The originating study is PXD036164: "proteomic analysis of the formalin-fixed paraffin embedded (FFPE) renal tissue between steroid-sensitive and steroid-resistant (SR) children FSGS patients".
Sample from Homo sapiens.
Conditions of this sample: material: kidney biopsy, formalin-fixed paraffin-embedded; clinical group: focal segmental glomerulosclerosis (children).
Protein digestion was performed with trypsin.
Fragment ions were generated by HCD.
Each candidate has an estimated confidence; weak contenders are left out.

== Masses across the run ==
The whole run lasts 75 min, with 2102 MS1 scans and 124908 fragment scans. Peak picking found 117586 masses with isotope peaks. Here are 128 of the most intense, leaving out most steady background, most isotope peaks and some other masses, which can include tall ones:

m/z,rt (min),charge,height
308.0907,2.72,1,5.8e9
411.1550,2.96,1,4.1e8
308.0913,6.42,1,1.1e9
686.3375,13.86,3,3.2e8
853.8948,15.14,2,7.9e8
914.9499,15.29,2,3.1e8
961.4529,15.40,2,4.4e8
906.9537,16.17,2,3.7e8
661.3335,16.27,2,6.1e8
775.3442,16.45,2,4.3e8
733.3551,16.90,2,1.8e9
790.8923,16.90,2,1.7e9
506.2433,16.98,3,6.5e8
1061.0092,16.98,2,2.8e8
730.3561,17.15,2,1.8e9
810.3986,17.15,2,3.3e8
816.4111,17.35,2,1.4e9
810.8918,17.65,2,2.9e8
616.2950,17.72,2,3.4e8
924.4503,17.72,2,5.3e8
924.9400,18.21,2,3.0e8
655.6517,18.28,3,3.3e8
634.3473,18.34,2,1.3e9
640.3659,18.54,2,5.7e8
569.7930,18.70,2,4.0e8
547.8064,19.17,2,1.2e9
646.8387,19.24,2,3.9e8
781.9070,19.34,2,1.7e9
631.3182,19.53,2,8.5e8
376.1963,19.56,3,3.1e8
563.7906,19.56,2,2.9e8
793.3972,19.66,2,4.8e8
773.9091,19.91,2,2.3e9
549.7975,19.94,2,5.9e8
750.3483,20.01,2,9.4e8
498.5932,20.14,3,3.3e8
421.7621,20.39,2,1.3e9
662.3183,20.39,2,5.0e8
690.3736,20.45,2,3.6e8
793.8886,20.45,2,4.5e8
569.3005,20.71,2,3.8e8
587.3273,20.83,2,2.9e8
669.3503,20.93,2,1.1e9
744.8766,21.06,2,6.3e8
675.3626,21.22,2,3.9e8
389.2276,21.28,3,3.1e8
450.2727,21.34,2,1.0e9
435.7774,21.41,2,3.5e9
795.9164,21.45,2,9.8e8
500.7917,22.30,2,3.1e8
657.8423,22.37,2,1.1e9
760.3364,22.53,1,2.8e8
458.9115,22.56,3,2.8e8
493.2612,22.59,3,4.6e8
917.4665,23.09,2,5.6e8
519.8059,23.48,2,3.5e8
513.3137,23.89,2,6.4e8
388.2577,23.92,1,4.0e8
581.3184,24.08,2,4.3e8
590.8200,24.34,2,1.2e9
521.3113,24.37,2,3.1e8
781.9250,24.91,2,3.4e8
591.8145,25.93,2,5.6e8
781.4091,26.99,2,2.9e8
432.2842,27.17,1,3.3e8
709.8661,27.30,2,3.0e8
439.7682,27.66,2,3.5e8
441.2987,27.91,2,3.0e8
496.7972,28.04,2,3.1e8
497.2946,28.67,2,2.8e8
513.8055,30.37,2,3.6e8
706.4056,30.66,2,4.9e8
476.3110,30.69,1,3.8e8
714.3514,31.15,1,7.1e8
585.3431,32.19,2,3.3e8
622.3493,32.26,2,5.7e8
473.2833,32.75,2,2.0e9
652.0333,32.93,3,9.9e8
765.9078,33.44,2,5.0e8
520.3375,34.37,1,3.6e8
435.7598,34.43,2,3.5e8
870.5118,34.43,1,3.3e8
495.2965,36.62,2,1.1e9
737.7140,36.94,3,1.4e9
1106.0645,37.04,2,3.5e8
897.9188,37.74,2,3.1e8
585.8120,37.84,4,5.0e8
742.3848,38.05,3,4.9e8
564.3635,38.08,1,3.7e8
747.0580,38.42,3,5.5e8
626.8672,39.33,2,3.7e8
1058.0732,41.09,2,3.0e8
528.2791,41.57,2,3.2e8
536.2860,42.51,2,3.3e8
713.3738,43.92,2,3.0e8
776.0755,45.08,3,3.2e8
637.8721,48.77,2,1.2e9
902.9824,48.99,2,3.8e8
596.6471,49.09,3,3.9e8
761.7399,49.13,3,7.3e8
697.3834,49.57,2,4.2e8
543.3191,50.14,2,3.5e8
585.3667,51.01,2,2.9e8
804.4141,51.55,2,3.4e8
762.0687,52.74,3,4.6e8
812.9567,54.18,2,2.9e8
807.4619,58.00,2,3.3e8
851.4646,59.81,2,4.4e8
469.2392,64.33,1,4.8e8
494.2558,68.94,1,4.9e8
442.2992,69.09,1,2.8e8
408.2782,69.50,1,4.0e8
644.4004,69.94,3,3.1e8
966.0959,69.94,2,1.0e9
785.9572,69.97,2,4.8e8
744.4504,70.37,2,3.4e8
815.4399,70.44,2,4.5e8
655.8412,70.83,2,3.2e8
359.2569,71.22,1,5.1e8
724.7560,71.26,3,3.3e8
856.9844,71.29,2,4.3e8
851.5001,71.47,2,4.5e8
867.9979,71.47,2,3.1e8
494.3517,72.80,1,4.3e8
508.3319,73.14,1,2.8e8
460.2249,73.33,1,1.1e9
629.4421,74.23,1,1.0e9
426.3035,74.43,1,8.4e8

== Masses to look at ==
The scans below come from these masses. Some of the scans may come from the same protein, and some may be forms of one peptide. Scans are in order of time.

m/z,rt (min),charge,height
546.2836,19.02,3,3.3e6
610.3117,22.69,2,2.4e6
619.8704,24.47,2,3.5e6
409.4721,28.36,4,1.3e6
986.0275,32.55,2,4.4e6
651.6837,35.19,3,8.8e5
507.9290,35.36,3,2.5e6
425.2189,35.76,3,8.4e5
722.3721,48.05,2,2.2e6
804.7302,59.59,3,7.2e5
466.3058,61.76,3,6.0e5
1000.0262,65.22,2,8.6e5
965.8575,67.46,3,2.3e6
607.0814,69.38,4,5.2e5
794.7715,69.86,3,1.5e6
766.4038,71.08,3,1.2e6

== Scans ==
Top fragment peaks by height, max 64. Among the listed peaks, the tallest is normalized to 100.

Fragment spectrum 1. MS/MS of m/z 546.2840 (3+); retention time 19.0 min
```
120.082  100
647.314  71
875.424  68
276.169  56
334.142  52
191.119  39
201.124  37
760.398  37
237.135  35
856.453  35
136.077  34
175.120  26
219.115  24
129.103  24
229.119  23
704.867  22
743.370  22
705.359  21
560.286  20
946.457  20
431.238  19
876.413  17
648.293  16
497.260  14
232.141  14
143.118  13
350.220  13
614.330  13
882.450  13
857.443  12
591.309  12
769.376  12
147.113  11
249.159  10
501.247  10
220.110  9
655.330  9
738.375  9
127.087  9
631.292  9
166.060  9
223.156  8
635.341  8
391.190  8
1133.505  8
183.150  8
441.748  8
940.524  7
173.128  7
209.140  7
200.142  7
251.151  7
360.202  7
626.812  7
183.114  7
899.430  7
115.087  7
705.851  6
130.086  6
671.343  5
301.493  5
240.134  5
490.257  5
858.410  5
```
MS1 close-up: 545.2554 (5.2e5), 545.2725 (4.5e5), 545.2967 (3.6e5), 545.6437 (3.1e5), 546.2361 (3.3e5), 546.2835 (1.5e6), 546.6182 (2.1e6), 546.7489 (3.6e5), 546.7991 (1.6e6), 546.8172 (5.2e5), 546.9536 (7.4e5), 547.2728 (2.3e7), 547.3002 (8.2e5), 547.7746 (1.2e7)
Plausible peptides: {"VEVGK[Methyl]DQEFTVDTR": 0.55, "VEVGKDQE[Methyl]FTVDTR": 0.20, "VEVGKD[Methyl]QEFTVDTR": 0.15}
The site of the modification is ambiguous.
From: Filamin-B (FLNB, O75369)
Peak annotations (top candidate):
ion	m/z
Imm-F	120.082
y2	276.169
a2	201.124
y1	175.120
b2	229.119
y12^2	704.867
y5	591.309
y13^2	769.376
y11^2	655.330
y6	738.375
y3	391.190
y10^2	626.812
b8	899.430
y4	490.257

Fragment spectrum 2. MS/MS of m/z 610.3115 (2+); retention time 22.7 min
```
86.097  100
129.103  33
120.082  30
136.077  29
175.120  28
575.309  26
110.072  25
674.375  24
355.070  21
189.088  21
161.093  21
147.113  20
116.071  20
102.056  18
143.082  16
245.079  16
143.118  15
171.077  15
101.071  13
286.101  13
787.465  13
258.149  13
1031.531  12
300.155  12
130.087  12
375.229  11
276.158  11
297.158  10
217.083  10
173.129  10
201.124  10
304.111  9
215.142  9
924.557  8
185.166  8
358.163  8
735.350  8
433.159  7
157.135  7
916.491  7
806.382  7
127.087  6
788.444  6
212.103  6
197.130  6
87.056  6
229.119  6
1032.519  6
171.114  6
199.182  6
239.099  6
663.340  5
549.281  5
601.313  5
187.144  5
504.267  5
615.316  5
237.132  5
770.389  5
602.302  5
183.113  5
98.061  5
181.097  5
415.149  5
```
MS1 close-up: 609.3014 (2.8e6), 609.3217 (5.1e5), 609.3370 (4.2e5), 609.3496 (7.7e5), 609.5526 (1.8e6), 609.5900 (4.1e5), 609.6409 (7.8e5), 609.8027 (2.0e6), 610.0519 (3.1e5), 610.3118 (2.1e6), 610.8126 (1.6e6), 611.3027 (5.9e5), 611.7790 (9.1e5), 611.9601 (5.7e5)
Plausible peptides: {"STDELVAEVEK": 0.99}
From: Clathrin heavy chain 1 (CLTC, Q00610) (or a close relative)
Peak annotations:
ion	m/z
Imm-L/I	86.097
y1-18	129.103
y5	575.309
y6	674.375
b2	189.088
a2	161.093
y1	147.113
Imm-E	102.056
int. DE	245.079
int. VA-28	143.118
b2-18	171.077
b3-18	286.101
y7	787.465
y2-18	258.149
y9	1031.531
int. VAE	300.155
y1-17	130.087
y3	375.229
y2	276.158
int. TD	217.083
int. EV-28	201.124
b3	304.111
int. DEL	358.163
b4	433.159
y8	916.491
int. EV	229.119
int. VA	171.114
parent-18^2	601.313
y4	504.267
b4-18	415.149

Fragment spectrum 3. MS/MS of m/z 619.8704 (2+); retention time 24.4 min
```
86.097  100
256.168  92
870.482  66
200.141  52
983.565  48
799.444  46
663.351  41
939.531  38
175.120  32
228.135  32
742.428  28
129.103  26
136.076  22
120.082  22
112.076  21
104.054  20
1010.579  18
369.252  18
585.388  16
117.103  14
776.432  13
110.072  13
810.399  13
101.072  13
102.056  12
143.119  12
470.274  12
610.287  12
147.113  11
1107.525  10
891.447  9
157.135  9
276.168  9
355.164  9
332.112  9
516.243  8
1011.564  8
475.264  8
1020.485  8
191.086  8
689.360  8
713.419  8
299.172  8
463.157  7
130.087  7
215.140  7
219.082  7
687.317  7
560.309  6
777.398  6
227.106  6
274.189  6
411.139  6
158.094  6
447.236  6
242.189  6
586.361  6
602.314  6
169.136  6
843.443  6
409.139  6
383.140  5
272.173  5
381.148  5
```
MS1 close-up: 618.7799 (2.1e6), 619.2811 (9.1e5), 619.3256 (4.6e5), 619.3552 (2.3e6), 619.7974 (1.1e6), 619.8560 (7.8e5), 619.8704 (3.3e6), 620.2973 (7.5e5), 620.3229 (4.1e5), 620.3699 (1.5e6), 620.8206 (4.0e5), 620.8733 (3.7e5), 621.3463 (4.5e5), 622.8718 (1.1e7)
Plausible peptides: {"[Formyl]-VKIAGPGLGSGVR": 0.50, "VK[Formyl]IAGPGLGSGVR": 0.35}
The site of the modification is ambiguous.
From: Filamin-B (FLNB, O75369)
Peak annotations (top candidate):
ion	m/z
Imm-L/I	86.097
b2	256.168
y10	870.482
y11	983.565
y9	799.444
y1	175.120
int. GLG	228.135
y8	742.428
b3	369.252
y5	475.264
y2	274.189
y1-17	158.094
int. KI	242.189

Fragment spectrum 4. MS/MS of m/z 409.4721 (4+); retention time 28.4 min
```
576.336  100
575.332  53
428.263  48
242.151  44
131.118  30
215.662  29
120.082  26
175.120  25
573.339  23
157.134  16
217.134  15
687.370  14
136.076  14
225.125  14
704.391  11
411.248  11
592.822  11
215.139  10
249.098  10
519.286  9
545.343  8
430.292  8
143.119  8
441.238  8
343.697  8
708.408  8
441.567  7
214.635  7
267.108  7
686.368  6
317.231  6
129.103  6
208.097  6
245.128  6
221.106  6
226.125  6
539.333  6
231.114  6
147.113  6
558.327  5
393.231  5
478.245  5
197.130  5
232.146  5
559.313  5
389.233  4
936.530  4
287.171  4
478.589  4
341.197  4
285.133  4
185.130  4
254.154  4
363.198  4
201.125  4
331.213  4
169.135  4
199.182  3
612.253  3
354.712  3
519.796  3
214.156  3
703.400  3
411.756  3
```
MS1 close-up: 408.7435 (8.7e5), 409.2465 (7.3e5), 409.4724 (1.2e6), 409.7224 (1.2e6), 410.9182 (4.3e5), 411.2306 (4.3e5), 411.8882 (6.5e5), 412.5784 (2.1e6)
Plausible peptides: {"ALEHFTDLYDIK[Methyl]R": 0.90}
From: Clathrin heavy chain 1 (CLTC, Q00610)
Peak annotations:
ion	m/z
y3^2	215.662
Imm-F	120.082
y1	175.120
a2	157.134
Imm-Y	136.076
y6^2	411.248
y9^2	592.822
y8^2	519.286
y4	545.343
y10^3	441.238
y5	708.408
y2	317.231
y7	936.530
b2	185.130
y5^2	354.712

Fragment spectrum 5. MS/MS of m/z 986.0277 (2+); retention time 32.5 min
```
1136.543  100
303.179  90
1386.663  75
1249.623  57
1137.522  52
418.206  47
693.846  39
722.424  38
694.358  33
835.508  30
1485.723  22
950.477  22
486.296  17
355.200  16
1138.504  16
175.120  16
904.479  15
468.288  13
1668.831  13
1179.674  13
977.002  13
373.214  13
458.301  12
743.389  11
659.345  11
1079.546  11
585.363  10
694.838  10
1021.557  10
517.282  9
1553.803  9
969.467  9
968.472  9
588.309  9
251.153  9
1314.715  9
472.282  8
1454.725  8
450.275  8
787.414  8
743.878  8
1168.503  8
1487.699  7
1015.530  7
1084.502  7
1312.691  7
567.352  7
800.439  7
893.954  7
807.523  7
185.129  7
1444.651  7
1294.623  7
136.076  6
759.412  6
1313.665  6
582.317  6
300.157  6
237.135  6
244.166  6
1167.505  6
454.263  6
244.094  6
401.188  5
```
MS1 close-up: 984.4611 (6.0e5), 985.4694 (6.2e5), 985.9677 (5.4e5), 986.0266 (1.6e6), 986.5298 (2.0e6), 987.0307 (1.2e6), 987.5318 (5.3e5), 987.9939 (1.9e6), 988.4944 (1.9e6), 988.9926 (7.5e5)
Plausible peptides: {"LASTLVHLGEYQAAVDGAR": 0.99}
From: Clathrin heavy chain 1 (CLTC, Q00610)
Peak annotations:
ion	m/z
y11	1136.543
y3	303.179
y13	1386.663
y12	1249.623
y4	418.206
y13^2	693.846
b7	722.424
b8	835.508
y14	1485.723
y9	950.477
b5	486.296
b4-18	355.200
y1	175.120
b5-18	468.288
b16	1668.831
parent-18^2	977.002
b4	373.214
a5	458.301
y14^2	743.389
y7	659.345
b6	585.363
b10	1021.557
y5	517.282
b15	1553.803
y6	588.309
int. HL	251.153
y8	787.414
b12	1312.691
b6-18	567.352
y17^2	893.954
b2	185.129
Imm-Y	136.076
int. LGE	300.157
int. VH	237.135
a3	244.166
int. DGA	244.094

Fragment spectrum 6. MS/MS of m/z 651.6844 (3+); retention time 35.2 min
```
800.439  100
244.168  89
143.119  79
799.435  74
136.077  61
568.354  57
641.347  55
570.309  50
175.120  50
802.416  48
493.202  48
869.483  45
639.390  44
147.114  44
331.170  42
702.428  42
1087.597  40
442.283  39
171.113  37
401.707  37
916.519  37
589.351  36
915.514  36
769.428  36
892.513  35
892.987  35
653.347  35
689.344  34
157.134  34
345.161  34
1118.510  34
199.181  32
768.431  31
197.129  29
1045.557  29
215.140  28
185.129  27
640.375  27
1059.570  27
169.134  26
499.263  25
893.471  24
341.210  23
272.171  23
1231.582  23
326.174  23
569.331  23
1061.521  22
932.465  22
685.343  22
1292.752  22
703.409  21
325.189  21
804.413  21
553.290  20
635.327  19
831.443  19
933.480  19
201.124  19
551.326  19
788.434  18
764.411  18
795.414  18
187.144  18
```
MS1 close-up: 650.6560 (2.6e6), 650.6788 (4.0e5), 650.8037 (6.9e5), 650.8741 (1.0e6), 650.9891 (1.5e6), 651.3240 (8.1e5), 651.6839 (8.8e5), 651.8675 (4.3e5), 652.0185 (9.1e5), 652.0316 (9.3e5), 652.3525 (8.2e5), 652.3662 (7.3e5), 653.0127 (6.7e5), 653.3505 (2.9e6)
Plausible peptides: {"LASTLVHLGEYQAAVD[Dehydrated]GAR": 0.35}
From: Clathrin heavy chain 1 (CLTC, Q00610), if the peptide is right
Peak annotations:
ion	m/z
a3	244.168
Imm-Y	136.077
y7	641.347
y6	570.309
y1	175.120
b9	892.513
a2	157.134
y11	1118.510
b15-18^2	768.431
b2	185.129
y5	499.263
y10	1061.521
y9	932.465

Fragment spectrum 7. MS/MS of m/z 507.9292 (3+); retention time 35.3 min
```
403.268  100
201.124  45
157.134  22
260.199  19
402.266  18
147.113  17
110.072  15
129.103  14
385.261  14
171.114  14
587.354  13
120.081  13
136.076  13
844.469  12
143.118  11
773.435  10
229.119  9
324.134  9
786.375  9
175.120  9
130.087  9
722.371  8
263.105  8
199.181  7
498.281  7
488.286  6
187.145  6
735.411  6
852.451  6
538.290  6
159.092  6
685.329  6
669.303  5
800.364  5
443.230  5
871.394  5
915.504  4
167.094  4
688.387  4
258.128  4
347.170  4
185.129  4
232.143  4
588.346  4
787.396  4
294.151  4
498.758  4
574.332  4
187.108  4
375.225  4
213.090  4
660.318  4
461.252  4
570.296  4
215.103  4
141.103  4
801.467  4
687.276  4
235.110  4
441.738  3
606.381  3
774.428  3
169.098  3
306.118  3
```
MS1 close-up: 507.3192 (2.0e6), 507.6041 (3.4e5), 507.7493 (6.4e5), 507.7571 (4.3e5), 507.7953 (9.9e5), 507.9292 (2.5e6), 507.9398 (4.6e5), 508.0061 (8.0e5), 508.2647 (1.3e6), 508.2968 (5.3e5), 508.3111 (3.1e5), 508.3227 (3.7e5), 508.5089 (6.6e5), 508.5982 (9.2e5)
Plausible peptides: {"ALEH[Carbamidomethyl]FTDLYDIK": 0.50, "ALEHFTD[Carbamidomethyl]LYDIK": 0.10, "ALE[Carbamidomethyl]HFTDLYDIK": 0.05, "[Carbamidomethyl]-ALEHFTDLYDIK": 0.05}
The site of the modification is ambiguous.
From: Clathrin heavy chain 1 (CLTC, Q00610), if the peptide is right
Peak annotations (top candidate):
ion	m/z
a2	157.134
y2	260.199
y1	147.113
Imm-H	110.072
y1-18	129.103
Imm-F	120.081
Imm-Y	136.076
y1-17	130.087
y4	538.290
b7	871.394
b2	185.129
y8-18^2	498.758
y3	375.225
y10-18^2	660.318

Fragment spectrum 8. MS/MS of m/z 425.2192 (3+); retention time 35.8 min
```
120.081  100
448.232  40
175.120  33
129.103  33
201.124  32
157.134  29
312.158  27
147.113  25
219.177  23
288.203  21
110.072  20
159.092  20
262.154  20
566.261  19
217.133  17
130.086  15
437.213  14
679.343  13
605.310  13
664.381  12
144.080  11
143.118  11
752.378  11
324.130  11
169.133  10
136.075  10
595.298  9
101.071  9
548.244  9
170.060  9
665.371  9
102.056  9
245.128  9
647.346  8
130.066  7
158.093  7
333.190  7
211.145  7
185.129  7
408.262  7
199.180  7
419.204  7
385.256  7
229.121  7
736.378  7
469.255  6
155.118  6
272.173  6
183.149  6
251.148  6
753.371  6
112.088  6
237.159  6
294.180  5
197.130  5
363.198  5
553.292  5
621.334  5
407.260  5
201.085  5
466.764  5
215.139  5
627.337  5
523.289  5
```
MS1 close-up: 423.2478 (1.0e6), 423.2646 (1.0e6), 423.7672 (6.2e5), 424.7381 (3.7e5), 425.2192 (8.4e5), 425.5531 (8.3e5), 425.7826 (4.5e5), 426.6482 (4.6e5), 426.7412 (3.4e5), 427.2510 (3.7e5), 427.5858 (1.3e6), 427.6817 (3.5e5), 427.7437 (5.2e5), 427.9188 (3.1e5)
Plausible peptides: {"EH[Carbamidomethyl]LELFWSR": 0.50, "[Carbamidomethyl]-EHLELFWSR": 0.20, "E[Carbamidomethyl]HLELFWSR": 0.05}
The site of the modification is ambiguous.
From: Clathrin heavy chain 1 (CLTC, Q00610) (or a close relative), if the peptide is right
Peak annotations (top candidate):
ion	m/z
Imm-F	120.081
y3	448.232
y1	175.120
Imm-H	110.072
Imm-W	159.092
y2	262.154
b4	566.261
b3	437.213
b5	679.343
b2	324.130
y4	595.298
b4-18	548.244
a1	102.056
y2-17	245.128
y1-17	158.093
b3-18	419.204
Imm-R-17	112.088

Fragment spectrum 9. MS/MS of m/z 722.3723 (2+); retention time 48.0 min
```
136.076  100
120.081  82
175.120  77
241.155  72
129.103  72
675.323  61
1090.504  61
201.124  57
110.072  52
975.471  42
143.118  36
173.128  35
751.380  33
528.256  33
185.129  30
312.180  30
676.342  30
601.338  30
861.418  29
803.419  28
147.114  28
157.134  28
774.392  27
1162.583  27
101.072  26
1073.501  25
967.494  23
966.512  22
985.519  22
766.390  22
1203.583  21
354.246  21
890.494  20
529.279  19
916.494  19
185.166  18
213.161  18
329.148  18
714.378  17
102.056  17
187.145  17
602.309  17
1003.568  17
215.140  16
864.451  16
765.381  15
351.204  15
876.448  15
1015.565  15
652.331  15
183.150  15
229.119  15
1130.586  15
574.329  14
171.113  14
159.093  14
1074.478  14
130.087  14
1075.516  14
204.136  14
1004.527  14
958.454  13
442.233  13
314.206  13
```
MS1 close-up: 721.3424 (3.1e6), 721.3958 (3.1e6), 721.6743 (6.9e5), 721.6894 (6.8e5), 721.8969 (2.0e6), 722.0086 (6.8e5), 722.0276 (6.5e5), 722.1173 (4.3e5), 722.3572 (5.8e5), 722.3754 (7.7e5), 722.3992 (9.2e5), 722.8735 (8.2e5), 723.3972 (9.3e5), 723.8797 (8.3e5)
Plausible peptides: {"[Formyl]-IVLDNSVFSEHR": 0.85}
From: Clathrin heavy chain 1 (CLTC, Q00610) (or a close relative)
Peak annotations:
ion	m/z
Imm-F	120.081
y1	175.120
b2	241.155
y5	675.323
y9	1090.504
Imm-H	110.072
y8	975.471
y4	528.256
y2	312.180
y7	861.418
y6	774.392
b9-18	985.519
y10	1203.583
b3	354.246
b8	916.494
a2	213.161
Imm-E	102.056
b6-18	652.331
y8-17	958.454
int. VLDN	442.233

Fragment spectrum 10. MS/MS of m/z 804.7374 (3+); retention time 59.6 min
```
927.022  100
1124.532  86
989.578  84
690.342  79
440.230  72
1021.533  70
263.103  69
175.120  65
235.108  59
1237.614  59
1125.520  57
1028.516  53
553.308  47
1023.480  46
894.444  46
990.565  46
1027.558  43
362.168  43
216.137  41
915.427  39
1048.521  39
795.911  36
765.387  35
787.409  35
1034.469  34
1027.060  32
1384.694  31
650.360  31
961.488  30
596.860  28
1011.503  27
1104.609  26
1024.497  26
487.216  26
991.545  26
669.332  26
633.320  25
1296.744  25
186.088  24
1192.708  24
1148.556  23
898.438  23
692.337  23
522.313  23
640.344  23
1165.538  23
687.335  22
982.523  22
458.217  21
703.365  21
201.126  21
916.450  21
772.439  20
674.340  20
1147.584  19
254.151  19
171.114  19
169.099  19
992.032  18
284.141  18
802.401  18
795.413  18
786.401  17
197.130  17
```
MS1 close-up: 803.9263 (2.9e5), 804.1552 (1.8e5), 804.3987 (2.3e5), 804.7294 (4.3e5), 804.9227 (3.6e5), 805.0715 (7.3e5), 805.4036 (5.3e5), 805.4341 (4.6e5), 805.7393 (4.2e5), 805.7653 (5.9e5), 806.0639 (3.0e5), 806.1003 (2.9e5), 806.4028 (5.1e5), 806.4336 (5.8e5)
Plausible peptides: {"SVNE[Carbamidomethyl]SLNNLFITEEDYQALR": 0.40, "[Carbamidomethyl]-SVNESLNNLFITEEDYQALR": 0.15}
The site of the modification is ambiguous.
From: Clathrin heavy chain 1 (CLTC, Q00610), if the peptide is right
Peak annotations (top candidate):
ion	m/z
y9	1124.532
y1	175.120
y10	1237.614
b9	1028.516
y8	1023.480
y7	894.444
b8	915.427
y6	765.387
y11	1384.694
y5	650.360
b4	487.216
b6-18	669.332
b6	687.335
b2-18	169.099

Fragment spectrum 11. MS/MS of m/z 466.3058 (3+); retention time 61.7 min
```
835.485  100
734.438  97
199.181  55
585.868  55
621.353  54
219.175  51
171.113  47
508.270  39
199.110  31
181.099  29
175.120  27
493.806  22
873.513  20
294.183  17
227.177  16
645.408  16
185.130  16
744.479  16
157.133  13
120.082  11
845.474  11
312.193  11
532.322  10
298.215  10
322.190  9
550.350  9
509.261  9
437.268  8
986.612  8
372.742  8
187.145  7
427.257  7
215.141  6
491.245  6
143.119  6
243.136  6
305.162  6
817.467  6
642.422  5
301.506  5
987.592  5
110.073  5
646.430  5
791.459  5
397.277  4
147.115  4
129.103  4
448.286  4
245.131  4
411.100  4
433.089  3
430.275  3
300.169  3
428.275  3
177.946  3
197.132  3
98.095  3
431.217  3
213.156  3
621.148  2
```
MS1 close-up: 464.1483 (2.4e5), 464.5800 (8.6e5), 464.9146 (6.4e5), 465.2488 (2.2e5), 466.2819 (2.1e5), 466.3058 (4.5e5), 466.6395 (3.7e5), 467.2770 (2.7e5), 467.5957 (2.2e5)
Plausible peptides: {"LIALLEVLSQK[Methyl]R": 0.85}
From: Filamin-B (FLNB, O75369) (or a close relative)
Peak annotations:
ion	m/z
a2	199.181
y10^2	585.868
y1	175.120
y8^2	493.806
y7	873.513
b2	227.177
y5	645.408
y6	744.479
y4	532.322
b3	298.215
y9^2	550.350
y7^2	437.268
y8	986.612
y6^2	372.742
int. ALLE	427.257

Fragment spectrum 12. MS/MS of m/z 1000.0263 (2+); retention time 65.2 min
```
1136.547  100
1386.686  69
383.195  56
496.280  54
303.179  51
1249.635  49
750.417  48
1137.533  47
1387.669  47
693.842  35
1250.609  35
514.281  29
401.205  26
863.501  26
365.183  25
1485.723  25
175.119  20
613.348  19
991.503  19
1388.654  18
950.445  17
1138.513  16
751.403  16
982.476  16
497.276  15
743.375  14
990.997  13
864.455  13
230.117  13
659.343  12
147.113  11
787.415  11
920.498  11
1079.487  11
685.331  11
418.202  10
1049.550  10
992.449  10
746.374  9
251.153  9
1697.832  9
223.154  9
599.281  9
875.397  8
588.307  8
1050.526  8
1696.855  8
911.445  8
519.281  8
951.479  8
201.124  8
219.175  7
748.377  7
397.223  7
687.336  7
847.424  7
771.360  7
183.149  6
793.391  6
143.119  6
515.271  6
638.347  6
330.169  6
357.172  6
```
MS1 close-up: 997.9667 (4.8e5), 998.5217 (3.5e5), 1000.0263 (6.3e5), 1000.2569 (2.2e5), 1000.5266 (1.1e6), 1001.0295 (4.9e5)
Compared with scan 5, this peptide measures about 28.00 Da heavier. Shared peaks include scan 5's y7, y8, y11, y12, y13, y13^2, y14 and y14^2. Shifted by that mass: scan 5's b4 to 401.205, b5 to 514.281, b6 to 613.348, b7 to 750.417, b8 to 863.501.
Plausible peptides: {"[Formyl]-LASTLVHLGEYQAAVDGAR": 0.85}
From: Clathrin heavy chain 1 (CLTC, Q00610)
Peak annotations:
ion	m/z
y11	1136.547
y13	1386.686
b4-18	383.195
b5-18	496.280
y3	303.179
y12	1249.635
b7	750.417
y13^2	693.842
b5	514.281
b4	401.205
b8	863.501
y14	1485.723
y1	175.119
b6	613.348
parent-17^2	991.503
y14^2	743.375
parent-18^2	990.997
y7	659.343
y8	787.415
y13-17^2	685.331
y4	418.202
b10	1049.550
int. HL	251.153
int. HL-28	223.154
y6	588.307
b16	1696.855

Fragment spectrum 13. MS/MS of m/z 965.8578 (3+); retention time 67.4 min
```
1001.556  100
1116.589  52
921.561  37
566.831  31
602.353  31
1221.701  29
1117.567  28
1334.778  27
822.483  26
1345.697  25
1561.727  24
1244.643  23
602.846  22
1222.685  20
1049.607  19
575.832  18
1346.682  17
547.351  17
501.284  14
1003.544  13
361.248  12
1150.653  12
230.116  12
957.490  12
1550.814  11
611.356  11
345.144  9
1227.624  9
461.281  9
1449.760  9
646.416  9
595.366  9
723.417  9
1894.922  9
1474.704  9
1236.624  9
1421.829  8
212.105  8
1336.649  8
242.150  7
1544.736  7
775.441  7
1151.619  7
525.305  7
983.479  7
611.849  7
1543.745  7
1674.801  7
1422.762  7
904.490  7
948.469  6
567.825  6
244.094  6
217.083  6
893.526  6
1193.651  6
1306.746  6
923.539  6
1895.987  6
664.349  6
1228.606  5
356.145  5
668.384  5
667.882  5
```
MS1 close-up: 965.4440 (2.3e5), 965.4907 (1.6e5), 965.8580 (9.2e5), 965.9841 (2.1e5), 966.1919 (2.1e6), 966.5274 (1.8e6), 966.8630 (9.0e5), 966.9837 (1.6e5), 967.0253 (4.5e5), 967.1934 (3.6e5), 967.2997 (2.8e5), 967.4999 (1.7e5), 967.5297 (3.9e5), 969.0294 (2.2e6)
Plausible peptides: unidentified

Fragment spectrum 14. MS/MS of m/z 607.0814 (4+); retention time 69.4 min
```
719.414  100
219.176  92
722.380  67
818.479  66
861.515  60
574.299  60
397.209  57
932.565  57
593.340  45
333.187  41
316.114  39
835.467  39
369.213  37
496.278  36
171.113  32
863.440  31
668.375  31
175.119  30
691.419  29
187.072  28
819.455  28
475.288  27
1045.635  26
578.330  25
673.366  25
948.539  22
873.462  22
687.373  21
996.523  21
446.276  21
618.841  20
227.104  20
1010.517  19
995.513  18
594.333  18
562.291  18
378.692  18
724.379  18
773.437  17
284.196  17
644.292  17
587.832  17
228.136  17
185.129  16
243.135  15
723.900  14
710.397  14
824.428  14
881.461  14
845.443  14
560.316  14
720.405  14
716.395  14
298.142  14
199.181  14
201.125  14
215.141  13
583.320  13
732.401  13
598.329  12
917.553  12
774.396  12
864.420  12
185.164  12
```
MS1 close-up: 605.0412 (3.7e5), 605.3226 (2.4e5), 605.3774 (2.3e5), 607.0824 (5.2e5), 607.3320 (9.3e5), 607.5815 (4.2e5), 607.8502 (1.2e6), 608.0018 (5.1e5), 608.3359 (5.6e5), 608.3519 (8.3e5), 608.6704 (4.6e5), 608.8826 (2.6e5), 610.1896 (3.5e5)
Plausible peptides: {"KFDVNTSAVQVLIEH[Carbamidomethyl]IGNLDR": 0.75}
From: Clathrin heavy chain 1 (CLTC, Q00610), if the peptide is right
Peak annotations:
ion	m/z
y5	574.299
b8	863.440
y11^2	668.375
y1	175.119
y6	687.373
y10^2	618.841
y8	1010.517
y9^2	562.291
y13-17^2	773.437
y12-17^2	723.900
y7	881.461
y12^2	732.401
y7-17	864.420

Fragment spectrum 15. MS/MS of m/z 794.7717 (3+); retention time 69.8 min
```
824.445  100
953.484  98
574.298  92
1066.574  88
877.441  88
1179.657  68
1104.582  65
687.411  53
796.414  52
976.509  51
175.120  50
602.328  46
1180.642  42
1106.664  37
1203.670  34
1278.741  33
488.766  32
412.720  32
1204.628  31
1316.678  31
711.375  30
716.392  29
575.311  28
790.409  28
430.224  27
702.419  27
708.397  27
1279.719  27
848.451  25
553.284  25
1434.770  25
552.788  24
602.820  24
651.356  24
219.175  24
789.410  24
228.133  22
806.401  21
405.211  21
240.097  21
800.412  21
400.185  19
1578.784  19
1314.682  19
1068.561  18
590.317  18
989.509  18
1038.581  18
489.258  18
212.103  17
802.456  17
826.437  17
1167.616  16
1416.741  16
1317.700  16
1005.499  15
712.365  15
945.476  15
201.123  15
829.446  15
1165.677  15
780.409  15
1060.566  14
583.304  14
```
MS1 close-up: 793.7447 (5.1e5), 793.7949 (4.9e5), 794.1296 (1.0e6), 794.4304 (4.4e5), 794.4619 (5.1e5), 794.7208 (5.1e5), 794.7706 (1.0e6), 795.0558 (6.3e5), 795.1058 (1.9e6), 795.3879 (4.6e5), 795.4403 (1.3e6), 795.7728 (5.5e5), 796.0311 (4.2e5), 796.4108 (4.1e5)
Plausible peptides: {"K[Methyl]FDVNTSAVQVLIEHIGNLDR": 0.65, "KFD[Methyl]VNTSAVQVLIEHIGNLDR": 0.20}
The site of the modification is ambiguous.
From: Clathrin heavy chain 1 (CLTC, Q00610)
Peak annotations (top candidate):
ion	m/z
y7	824.445
y8	953.484
y5	574.298
y9	1066.574
b8	877.441
y10	1179.657
b10	1104.582
b9	976.509
y1	175.120
b11^2	602.328
y11	1278.741
b9^2	488.766
y7^2	412.720
b8-18^2	430.224
b15^2	848.451
b10^2	552.788
int. VQ	228.133
b7	806.401
b3	405.211
int. GNLD	400.185
y10^2	590.317

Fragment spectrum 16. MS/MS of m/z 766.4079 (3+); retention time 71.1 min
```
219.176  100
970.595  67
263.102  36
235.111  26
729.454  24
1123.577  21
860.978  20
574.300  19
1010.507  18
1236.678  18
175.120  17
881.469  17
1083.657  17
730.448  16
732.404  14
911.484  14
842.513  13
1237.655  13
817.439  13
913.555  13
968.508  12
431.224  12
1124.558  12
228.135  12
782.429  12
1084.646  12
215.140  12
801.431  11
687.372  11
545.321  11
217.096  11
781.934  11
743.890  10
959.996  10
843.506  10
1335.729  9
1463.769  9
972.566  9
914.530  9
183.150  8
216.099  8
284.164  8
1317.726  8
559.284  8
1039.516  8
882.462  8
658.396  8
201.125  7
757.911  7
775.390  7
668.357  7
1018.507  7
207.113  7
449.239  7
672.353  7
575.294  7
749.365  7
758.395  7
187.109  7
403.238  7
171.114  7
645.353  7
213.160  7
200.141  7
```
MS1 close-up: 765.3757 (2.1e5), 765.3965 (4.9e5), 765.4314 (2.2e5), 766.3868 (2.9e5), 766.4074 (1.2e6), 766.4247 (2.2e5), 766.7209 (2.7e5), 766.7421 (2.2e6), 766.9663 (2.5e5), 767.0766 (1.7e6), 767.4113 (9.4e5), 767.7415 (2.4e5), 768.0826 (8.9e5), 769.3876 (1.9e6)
Plausible peptides: {"FDVNTSAVQVLIEH[Carbamidomethyl]IGNLDR": 0.90}
From: Clathrin heavy chain 1 (CLTC, Q00610)
Peak annotations:
ion	m/z
b2	263.102
a2	235.111
y9	1123.577
y15^2	860.978
y5	574.300
y8	1010.507
y10	1236.678
y1	175.120
y7	881.469
y12^2	732.404
y16^2	911.484
y14^2	817.439
y17^2	968.508
y13^2+i	782.429
y6	687.372
y13^2	781.934
y17-17^2	959.996
y11	1335.729
y12	1463.769
y11-18	1317.726
b16-17^2	882.462
y3	403.238

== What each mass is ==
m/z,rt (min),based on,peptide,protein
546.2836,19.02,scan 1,VEVGK[Methyl]DQEFTVDTR (site uncertain),FLNB
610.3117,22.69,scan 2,STDELVAEVEK,CLTC (or a close relative)
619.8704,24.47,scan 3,[Formyl]-VKIAGPGLGSGVR (site uncertain),FLNB
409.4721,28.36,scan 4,ALEHFTDLYDIK[Methyl]R,CLTC
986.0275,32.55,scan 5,LASTLVHLGEYQAAVDGAR,CLTC
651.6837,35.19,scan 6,LASTLVHLGEYQAAVD[Dehydrated]GAR (only a guess),"CLTC, if the peptide is right"
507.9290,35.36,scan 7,ALEH[Carbamidomethyl]FTDLYDIK (uncertain),"CLTC, if the peptide is right"
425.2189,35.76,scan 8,EH[Carbamidomethyl]LELFWSR (only a guess),"CLTC (or a close relative), if the peptide is right"
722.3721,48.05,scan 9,[Formyl]-IVLDNSVFSEHR,CLTC (or a close relative)
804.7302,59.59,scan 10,SVNE[Carbamidomethyl]SLNNLFITEEDYQALR (only a guess),"CLTC, if the peptide is right"
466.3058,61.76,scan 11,LIALLEVLSQK[Methyl]R,FLNB (or a close relative)
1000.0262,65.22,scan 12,[Formyl]-LASTLVHLGEYQAAVDGAR,CLTC
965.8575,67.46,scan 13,no label,-
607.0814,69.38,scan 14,KFDVNTSAVQVLIEH[Carbamidomethyl]IGNLDR (uncertain),"CLTC, if the peptide is right"
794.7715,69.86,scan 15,K[Methyl]FDVNTSAVQVLIEHIGNLDR (site uncertain),CLTC
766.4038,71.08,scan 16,FDVNTSAVQVLIEH[Carbamidomethyl]IGNLDR,CLTC

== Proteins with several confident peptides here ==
- Scans 1, 3 and 11: 3 peptides of Filamin-B (FLNB, O75369). These scans cover residues 50-61, 956-969 and 1424-1436 of its 2602 residues. 1 of the peptides could also come from a close relative.
- Scans 2, 4, 5, 9, 12, 15 and 16: 6 peptides of Clathrin heavy chain 1 (CLTC, Q00610). These scans cover residues 626-638, 841-851, 1011-1022, 1074-1094 and 1227-1245 of its 1675 residues. 2 of the peptides could also come from a close relative. Scans 6, 7, 8, 10 and 14 may belong here too.